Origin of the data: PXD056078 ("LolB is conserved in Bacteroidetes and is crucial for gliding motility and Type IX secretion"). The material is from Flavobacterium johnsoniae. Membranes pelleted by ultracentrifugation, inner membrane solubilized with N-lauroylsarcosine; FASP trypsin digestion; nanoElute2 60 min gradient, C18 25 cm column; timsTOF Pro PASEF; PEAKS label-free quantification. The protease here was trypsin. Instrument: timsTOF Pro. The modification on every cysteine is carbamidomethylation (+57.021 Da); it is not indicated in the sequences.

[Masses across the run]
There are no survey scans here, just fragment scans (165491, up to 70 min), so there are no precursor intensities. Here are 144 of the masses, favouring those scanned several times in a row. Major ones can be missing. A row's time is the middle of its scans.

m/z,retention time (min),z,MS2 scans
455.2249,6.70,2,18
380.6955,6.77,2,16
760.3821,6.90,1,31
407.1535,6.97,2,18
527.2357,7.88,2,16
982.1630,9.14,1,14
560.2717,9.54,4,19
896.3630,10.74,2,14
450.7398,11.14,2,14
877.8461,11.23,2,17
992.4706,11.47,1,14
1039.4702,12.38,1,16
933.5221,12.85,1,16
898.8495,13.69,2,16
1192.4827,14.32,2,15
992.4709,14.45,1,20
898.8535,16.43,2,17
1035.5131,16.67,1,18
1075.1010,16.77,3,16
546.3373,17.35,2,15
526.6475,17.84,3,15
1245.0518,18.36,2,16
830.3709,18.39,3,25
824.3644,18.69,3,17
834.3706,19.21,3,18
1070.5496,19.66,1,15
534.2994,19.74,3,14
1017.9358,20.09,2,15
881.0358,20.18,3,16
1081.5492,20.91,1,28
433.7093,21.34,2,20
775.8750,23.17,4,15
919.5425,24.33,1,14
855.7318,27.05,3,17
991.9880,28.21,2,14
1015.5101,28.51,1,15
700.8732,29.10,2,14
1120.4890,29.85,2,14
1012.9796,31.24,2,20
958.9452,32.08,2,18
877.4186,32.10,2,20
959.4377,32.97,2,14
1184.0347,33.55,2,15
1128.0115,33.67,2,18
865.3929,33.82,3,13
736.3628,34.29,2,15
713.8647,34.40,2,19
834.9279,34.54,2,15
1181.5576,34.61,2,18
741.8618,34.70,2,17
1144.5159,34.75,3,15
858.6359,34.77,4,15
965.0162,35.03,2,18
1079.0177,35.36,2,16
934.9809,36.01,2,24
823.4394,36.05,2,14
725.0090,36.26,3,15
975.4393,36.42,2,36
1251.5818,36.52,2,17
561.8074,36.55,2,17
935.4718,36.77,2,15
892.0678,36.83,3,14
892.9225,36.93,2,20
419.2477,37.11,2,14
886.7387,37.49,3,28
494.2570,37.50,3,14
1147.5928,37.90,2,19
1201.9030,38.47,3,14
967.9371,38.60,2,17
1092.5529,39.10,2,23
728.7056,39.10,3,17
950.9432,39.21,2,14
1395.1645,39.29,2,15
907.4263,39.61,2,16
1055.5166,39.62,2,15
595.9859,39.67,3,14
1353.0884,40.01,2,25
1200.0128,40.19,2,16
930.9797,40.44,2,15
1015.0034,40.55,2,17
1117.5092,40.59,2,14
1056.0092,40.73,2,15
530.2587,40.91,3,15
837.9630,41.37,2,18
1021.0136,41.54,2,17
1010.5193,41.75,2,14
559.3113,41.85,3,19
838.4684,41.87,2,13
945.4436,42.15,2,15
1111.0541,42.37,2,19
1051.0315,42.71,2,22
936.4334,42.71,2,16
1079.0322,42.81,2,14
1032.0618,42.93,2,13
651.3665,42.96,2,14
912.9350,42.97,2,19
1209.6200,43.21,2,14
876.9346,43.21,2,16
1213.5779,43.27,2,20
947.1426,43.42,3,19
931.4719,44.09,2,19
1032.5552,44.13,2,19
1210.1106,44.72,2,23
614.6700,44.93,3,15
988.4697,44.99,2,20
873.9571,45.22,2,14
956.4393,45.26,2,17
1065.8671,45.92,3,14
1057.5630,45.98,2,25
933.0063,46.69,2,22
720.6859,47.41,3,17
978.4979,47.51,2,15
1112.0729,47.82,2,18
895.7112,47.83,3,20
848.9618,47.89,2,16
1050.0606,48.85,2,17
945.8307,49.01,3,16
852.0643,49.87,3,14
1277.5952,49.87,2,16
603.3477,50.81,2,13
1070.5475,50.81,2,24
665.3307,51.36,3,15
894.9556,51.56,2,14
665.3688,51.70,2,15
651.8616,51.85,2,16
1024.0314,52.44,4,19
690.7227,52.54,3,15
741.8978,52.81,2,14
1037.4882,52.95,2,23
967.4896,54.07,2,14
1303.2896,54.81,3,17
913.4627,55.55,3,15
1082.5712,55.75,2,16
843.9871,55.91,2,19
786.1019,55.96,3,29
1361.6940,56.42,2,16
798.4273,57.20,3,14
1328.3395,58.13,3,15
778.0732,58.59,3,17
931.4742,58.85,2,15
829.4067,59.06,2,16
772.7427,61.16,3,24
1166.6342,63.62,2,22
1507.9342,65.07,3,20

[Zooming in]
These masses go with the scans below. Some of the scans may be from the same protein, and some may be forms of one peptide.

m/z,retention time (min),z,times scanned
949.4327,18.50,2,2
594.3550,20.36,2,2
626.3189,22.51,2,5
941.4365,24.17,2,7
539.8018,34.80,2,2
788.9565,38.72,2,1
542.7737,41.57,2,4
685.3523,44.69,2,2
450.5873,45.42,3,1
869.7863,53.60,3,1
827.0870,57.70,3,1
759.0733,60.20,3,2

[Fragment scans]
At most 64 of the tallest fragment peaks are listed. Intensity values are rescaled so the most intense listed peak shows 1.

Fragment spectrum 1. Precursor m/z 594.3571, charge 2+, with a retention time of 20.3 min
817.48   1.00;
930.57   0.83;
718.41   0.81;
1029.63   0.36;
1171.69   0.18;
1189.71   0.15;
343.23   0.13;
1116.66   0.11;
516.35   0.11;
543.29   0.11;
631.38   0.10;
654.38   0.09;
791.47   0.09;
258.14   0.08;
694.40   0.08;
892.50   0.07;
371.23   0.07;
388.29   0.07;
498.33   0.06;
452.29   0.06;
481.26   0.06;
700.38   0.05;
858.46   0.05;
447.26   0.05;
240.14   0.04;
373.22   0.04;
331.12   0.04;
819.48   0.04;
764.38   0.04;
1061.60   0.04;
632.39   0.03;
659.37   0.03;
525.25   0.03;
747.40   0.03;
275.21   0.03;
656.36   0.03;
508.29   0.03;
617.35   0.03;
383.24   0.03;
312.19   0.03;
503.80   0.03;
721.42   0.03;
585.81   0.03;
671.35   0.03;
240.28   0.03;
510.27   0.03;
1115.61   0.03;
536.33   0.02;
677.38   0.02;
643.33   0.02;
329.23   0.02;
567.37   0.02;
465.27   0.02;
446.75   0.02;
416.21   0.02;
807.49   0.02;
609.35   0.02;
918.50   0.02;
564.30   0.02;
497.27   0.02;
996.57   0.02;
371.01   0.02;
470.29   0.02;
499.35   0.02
What each peak is: 240.14 -> b3-H2O+, 258.14 -> b3+, 275.21 -> y2+, 331.12 -> int(SDQ), 343.23 -> a4+, 371.23 -> b4+, 388.29 -> y3+, 452.29 -> b5-H2O+, 470.29 -> b5+, 516.35 -> y4+, 631.38 -> y5+, 718.41 -> y6+, 817.48 -> y7+, 930.57 -> y8+, 1029.63 -> y9+, 1116.66 -> y10+
Putative peptide: ASVIVSDQLKK (99%)
Protein: Ppx/GppA phosphatase family protein (SAMN05444388_10119, A0A1M5FMY7)

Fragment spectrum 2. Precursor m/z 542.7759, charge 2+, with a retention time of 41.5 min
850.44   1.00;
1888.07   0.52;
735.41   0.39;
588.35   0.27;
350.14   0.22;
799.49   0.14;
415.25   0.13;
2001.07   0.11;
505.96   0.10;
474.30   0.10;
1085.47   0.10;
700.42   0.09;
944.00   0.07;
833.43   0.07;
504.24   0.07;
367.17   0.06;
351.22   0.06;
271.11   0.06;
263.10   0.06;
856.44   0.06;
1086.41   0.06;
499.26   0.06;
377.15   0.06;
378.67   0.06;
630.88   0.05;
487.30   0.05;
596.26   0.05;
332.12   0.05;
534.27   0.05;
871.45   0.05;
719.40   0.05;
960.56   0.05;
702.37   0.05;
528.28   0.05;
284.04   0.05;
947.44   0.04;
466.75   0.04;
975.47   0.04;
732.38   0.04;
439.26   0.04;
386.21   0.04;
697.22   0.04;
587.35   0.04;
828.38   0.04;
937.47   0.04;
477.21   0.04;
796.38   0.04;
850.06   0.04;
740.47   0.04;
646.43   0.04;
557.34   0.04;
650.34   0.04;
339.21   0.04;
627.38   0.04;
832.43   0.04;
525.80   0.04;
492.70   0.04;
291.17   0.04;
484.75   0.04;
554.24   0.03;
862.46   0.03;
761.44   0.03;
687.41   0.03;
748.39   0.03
What each peak is: 332.12 -> b3-H2O+, 350.14 -> b3+, 474.30 -> y4+, 499.26 -> y8++, 588.35 -> y5+, 735.41 -> y6+, 832.43 -> y7-H2O+, 850.44 -> y7+
Putative peptide: SFDFNSVLR (99%)
Protein: Ppx/GppA phosphatase family protein (SAMN05444388_10119, A0A1M5FMY7)

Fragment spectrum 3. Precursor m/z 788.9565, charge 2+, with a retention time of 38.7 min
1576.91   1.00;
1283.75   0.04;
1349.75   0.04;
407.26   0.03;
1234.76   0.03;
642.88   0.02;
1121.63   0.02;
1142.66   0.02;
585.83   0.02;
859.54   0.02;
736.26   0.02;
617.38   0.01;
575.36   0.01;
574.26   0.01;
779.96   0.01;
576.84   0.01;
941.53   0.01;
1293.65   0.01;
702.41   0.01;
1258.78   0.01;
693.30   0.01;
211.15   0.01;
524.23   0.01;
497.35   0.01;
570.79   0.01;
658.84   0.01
What each peak is: 211.15 -> b2-NH3+, 407.26 -> y3+, 585.83 -> b10++, 779.96 -> parent-H2O++, 859.54 -> y7+, 1121.63 -> y9+, 1283.75 -> b11+, 1349.75 -> y11+, 1576.91 -> parent+
Putative peptide: VKDLFDKNPLLFK (90%)
Protein: Ppx/GppA phosphatase family protein (SAMN05444388_10119, A0A1M5FMY7)

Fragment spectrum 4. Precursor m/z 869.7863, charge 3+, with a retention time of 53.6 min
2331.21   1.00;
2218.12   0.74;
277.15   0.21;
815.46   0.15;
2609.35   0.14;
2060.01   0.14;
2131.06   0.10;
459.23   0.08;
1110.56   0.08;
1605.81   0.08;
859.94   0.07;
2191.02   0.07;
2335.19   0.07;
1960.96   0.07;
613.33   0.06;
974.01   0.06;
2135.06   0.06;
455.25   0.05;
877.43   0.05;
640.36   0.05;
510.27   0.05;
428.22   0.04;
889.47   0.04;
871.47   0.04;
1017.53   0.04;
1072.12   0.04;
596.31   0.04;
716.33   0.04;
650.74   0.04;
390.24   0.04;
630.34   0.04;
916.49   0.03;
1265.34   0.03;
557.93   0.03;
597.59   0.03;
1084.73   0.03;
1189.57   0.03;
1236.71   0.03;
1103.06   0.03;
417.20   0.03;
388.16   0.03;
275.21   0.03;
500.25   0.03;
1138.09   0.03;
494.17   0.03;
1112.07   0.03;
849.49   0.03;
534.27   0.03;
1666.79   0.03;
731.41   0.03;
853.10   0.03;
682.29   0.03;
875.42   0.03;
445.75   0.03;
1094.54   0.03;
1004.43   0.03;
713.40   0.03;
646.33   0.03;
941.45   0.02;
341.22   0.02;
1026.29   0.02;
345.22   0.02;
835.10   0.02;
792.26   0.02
What each peak is: 275.21 -> y2+, 277.15 -> b2+, 390.24 -> b3+, 630.34 -> y11++, 815.46 -> y7+, 859.94 -> y15++, 871.47 -> b8-H2O+, 889.47 -> b8+, 916.49 -> y16++, 1017.53 -> y9+, 1605.81 -> y14+, 2060.01 -> y18+, 2131.06 -> y19+, 2218.12 -> y20+, 2331.21 -> y21+
Putative peptide: YLISANNILVSCLEAMPNLDTKK (99%)
Protein: Ppx/GppA phosphatase family protein (SAMN05444388_10119, A0A1M5FMY7)

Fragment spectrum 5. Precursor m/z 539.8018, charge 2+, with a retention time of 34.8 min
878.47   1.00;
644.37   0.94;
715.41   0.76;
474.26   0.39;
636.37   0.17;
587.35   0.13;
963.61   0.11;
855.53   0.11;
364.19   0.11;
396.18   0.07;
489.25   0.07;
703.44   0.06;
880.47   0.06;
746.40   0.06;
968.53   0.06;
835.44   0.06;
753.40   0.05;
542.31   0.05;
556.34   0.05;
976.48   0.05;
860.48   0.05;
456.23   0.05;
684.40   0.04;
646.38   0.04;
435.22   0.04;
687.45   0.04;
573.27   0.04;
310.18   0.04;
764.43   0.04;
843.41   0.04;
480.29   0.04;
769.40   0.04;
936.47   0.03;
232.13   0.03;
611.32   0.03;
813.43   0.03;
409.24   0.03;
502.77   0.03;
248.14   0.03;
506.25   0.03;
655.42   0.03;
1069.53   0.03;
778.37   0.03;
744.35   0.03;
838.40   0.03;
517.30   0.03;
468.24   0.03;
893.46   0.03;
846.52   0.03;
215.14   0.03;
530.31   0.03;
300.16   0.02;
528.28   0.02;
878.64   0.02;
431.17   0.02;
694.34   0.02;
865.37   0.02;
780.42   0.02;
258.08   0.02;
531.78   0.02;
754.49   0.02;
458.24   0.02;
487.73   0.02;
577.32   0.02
What each peak is: 300.16 -> int(GIE), 364.19 -> b3+, 587.35 -> y5+, 644.37 -> y6+, 715.41 -> y7+, 878.47 -> y8+
Putative peptide: SIYAGIEIGR (99%)
Protein: Ppx/GppA phosphatase family protein (SAMN05444388_10119, A0A1M5FMY7)

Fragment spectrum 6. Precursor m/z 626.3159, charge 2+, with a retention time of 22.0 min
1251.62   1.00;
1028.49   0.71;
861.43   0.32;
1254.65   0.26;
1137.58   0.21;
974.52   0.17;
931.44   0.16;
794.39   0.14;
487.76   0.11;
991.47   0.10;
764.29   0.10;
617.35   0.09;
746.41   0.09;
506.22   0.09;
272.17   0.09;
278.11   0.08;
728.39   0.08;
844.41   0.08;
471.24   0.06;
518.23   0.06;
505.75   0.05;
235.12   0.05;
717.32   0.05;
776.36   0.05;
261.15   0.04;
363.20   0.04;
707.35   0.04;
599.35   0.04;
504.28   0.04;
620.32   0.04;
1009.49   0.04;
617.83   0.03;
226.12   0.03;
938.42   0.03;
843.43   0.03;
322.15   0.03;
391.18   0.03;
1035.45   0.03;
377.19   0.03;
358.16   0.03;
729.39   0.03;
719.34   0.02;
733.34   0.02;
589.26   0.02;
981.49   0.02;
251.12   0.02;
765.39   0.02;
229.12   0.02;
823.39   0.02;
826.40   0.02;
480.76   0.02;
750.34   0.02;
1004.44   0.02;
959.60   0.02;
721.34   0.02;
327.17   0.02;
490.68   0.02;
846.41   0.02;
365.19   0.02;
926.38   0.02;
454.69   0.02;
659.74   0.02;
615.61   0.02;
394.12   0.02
What each peak is: 261.15 -> y2+, 278.11 -> b3+, 358.16 -> int(IDE), 365.19 -> y6-NH3++, 471.24 -> int(IDEL), 487.76 -> y8++, 504.28 -> y4+, 506.22 -> b5+, 599.35 -> y5-H2O+, 617.35 -> y5+, 728.39 -> y6-H2O+, 729.39 -> y6-NH3+, 746.41 -> y6+, 843.43 -> y7-H2O+, 844.41 -> y7-NH3+, 861.43 -> y7+, 974.52 -> y8+, 991.47 -> b9+, 1137.58 -> y9+, 1251.62 -> parent+
Putative peptide: GGYIDELKDNK (99%)
Protein: Ppx/GppA phosphatase family protein (SAMN05444388_10119, A0A1M5FMY7)

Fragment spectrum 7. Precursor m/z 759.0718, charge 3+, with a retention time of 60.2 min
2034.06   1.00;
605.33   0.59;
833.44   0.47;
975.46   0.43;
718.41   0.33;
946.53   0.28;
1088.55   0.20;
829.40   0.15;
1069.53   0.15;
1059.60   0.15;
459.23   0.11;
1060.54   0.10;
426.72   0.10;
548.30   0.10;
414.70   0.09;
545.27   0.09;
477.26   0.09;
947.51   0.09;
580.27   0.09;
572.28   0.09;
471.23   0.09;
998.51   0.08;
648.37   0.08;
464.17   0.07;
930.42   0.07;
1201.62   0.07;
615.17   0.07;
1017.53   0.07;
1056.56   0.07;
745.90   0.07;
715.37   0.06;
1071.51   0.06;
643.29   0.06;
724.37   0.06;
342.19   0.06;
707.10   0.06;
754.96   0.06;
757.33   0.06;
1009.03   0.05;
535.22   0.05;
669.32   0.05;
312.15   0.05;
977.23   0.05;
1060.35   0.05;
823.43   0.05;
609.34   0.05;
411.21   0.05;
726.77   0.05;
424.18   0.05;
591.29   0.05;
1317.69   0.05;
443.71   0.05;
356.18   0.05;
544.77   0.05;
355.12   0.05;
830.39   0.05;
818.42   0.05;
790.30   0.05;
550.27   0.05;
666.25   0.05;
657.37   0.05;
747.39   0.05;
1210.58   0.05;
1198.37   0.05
What each peak is: 312.15 -> int(PVD), 477.26 -> y4+, 548.30 -> y5+, 605.33 -> y6+, 718.41 -> y7+, 833.44 -> y8+, 946.53 -> y9+, 998.51 -> b10+, 1009.03 -> y19-NH3++, 1017.53 -> y19++, 1059.60 -> y10+, 1069.53 -> b11+, 2034.06 -> y19+
Putative peptide: GAIPPVDYANAFLLDIGAQTTK (90%)
Protein: Ppx/GppA phosphatase family protein (SAMN05444388_10119, A0A1M5FMY7)

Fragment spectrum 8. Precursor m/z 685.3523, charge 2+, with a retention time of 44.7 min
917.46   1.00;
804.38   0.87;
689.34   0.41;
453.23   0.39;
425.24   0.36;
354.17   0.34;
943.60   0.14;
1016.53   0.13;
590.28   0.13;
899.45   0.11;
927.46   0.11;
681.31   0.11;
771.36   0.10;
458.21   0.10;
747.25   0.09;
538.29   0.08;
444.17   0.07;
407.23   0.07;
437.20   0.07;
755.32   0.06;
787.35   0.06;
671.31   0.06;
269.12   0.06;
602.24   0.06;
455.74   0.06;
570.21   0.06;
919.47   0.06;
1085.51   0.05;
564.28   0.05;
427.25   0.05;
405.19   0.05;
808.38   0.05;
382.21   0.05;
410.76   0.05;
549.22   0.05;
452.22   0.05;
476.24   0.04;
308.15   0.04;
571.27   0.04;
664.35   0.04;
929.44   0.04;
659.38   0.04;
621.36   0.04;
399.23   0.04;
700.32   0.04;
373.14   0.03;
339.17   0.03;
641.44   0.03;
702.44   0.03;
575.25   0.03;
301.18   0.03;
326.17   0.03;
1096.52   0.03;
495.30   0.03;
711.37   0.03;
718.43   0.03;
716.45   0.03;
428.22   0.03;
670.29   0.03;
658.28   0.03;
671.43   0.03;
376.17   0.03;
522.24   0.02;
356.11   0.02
What each peak is: 326.17 -> a3+, 354.17 -> b3+, 373.14 -> int(NEE), 425.24 -> a4+, 444.17 -> int(NEEA), 453.23 -> b4+, 476.24 -> y4+, 564.28 -> y10-H2O++, 590.28 -> y5+, 689.34 -> y6+, 787.35 -> y7-NH3+, 804.38 -> y7+, 899.45 -> y8-H2O+, 917.46 -> y8+, 1016.53 -> y9+
Putative peptide: (-17.03)-QLEVLDVNEEAK (99%)
Protein: Ppx/GppA phosphatase family protein (SAMN05444388_10119, A0A1M5FMY7)

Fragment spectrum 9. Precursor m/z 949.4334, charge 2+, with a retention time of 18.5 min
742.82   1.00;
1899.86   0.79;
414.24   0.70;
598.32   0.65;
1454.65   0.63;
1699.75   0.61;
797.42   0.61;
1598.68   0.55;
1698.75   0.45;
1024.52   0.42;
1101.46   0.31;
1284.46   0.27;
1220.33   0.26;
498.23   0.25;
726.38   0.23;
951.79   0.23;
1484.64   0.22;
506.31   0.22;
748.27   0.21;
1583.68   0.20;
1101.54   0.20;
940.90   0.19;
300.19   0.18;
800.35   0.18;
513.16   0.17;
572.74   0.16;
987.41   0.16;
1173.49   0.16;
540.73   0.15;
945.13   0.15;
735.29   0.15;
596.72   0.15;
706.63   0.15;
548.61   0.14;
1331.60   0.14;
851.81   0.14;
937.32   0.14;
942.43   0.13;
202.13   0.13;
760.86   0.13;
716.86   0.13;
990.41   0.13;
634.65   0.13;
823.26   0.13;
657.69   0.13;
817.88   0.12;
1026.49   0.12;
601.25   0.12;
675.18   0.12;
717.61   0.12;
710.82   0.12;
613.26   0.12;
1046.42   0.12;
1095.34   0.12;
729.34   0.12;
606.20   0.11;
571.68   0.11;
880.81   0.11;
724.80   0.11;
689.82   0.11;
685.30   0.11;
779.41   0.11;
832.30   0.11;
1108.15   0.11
What each peak is: 300.19 -> b3+, 414.24 -> b4+, 598.32 -> b6+, 685.30 -> y12-H2O++, 710.82 -> y13-CH4SO++, 726.38 -> b7+, 742.82 -> y13++, 779.41 -> b8-H2O+, 797.42 -> b8+, 987.41 -> y8+, 1026.49 -> b10+, 1101.46 -> y9+, 1331.60 -> b13+, 1484.64 -> y13+, 1598.68 -> y14+
Putative peptide: TVVNPSQANDM(+15.99)SAYQEK (99%)
Protein: Ppx/GppA phosphatase family protein (SAMN05444388_10119, A0A1M5FMY7)

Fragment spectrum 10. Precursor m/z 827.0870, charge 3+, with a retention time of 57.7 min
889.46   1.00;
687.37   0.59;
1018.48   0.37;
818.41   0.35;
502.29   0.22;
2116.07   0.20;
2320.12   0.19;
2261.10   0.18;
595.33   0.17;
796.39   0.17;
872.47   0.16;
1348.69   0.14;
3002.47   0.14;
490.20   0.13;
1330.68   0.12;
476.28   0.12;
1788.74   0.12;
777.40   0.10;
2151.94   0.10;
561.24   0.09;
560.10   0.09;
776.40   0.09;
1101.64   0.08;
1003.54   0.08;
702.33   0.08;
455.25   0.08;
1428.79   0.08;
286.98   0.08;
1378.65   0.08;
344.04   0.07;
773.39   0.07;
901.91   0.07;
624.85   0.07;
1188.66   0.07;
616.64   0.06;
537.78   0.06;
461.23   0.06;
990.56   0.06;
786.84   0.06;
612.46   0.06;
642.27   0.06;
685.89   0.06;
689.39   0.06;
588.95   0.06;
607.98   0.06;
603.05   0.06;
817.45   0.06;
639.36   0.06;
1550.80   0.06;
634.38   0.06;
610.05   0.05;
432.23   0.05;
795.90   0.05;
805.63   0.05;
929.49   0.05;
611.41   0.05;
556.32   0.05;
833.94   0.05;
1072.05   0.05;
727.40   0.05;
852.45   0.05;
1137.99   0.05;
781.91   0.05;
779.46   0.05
Relative to scan 4, this peptide measures about 128.10 Da lighter. Moved by the same mass, divided by the ion's charge: scan 4's y7+ to 687.37 (y6+ here), y15++ to 795.90 (y14++ here), y16++ to 852.45 (y15++ here).
What each peak is: 476.28 -> y4+, 490.20 -> int(SCLE), 687.37 -> y6+, 776.40 -> b7+, 795.90 -> y14++, 818.41 -> y7+, 852.45 -> y15++, 872.47 -> b8-NH3+, 889.46 -> y8+, 1018.48 -> y9+, 1101.64 -> b10+, 1188.66 -> b11+, 1330.68 -> b12-H2O+, 1348.69 -> b12+, 1378.65 -> y12+
Putative peptide: YLISANNILVSCLEAMPNLDTK (90%)
Protein: Ppx/GppA phosphatase family protein (SAMN05444388_10119, A0A1M5FMY7)

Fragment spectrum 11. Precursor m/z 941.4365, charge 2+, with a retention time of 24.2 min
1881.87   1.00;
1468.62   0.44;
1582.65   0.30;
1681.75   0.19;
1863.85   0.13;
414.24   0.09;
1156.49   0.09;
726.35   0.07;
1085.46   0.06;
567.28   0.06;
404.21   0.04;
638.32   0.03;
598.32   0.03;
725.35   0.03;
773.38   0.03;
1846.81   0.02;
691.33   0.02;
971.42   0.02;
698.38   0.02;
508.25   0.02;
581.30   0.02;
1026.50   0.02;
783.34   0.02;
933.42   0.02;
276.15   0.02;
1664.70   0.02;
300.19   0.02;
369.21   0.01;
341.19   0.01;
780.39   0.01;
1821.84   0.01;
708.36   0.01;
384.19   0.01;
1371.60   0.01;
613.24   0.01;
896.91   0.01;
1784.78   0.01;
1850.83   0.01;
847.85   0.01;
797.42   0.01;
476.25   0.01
Against scan 9, the neutral mass is about 15.99 Da lighter. Recurring here: that scan's b3+, b4+, b6+, b8+ and b10+. Shifted by that mass: scan 9's y8+ to 971.42, y9+ to 1085.46, y13+ to 1468.62.
What each peak is: 276.15 -> y2+, 300.19 -> b3+, 384.19 -> int(PSQA), 404.21 -> y3+, 414.24 -> b4+, 567.28 -> y4+, 581.30 -> b6-NH3+, 598.32 -> b6+, 638.32 -> y5+, 708.36 -> b7-H2O+, 725.35 -> y6+, 780.39 -> b8-NH3+, 783.34 -> y14-NH3++, 797.42 -> b8+, 971.42 -> y8+, 1026.50 -> b10+, 1085.46 -> y9+, 1156.49 -> y10+, 1371.60 -> y12+, 1468.62 -> y13+, 1582.65 -> y14+, 1664.70 -> y15-NH3+, 1681.75 -> y15+, 1881.87 -> parent+
Putative peptide: TVVNPSQANDMSAYQEK (99%)
Protein: Ppx/GppA phosphatase family protein (SAMN05444388_10119, A0A1M5FMY7)

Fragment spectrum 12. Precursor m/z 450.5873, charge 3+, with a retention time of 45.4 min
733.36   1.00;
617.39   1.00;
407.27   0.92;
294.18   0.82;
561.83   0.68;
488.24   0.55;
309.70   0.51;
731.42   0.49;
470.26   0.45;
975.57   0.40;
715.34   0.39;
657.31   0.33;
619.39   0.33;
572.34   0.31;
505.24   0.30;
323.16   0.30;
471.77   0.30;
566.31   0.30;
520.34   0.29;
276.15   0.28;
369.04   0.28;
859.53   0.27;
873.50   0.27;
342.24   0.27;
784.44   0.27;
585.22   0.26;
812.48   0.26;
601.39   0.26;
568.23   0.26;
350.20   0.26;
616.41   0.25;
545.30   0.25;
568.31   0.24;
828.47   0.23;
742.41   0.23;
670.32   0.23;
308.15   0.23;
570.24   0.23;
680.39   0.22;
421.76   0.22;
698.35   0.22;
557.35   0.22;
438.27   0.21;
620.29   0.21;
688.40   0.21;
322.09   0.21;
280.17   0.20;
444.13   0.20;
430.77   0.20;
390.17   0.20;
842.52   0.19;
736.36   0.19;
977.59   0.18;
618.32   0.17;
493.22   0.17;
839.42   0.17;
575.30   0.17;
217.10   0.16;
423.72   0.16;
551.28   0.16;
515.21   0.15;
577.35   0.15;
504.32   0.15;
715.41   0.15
What each peak is: 294.18 -> y2+, 407.27 -> y3+, 421.76 -> y7-NH3++, 438.27 -> int(NPLL), 505.24 -> int(FDKN), 520.34 -> y4+, 617.39 -> y5+, 715.34 -> b6-H2O+, 733.36 -> b6+, 842.52 -> y7-NH3+, 859.53 -> y7+
Putative peptide: DLFDKNPLLFK (99%)
Protein: Ppx/GppA phosphatase family protein (SAMN05444388_10119, A0A1M5FMY7)

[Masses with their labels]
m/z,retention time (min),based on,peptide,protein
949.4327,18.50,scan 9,TVVNPSQANDM(+15.99)SAYQEK,Ppx/GppA phosphatase family protein (A0A1M5FMY7)
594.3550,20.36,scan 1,ASVIVSDQLKK,Ppx/GppA phosphatase family protein (A0A1M5FMY7)
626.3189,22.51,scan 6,GGYIDELKDNK,Ppx/GppA phosphatase family protein (A0A1M5FMY7)
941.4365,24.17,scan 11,TVVNPSQANDMSAYQEK,Ppx/GppA phosphatase family protein (A0A1M5FMY7)
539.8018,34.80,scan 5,SIYAGIEIGR,Ppx/GppA phosphatase family protein (A0A1M5FMY7)
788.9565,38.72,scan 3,VKDLFDKNPLLFK,Ppx/GppA phosphatase family protein (A0A1M5FMY7)
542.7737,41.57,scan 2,SFDFNSVLR,Ppx/GppA phosphatase family protein (A0A1M5FMY7)
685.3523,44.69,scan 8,(-17.03)-QLEVLDVNEEAK,Ppx/GppA phosphatase family protein (A0A1M5FMY7)
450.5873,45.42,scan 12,DLFDKNPLLFK,Ppx/GppA phosphatase family protein (A0A1M5FMY7)
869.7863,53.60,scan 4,YLISANNILVSCLEAMPNLDTKK,Ppx/GppA phosphatase family protein (A0A1M5FMY7)
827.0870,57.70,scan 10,YLISANNILVSCLEAMPNLDTK,Ppx/GppA phosphatase family protein (A0A1M5FMY7)
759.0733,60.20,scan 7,GAIPPVDYANAFLLDIGAQTTK,Ppx/GppA phosphatase family protein (A0A1M5FMY7)

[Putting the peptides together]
- Scans 1, 2, 3, 4, 5, 6, 7, 8, 9, 10, 11 and 12: 11 peptides of Ppx/GppA phosphatase family protein (SAMN05444388_10119, A0A1M5FMY7). These scans cover residues 28-37, 85-95, 135-146, 151-183, 205-230, 233-245 and 315-337 of its 364 residues.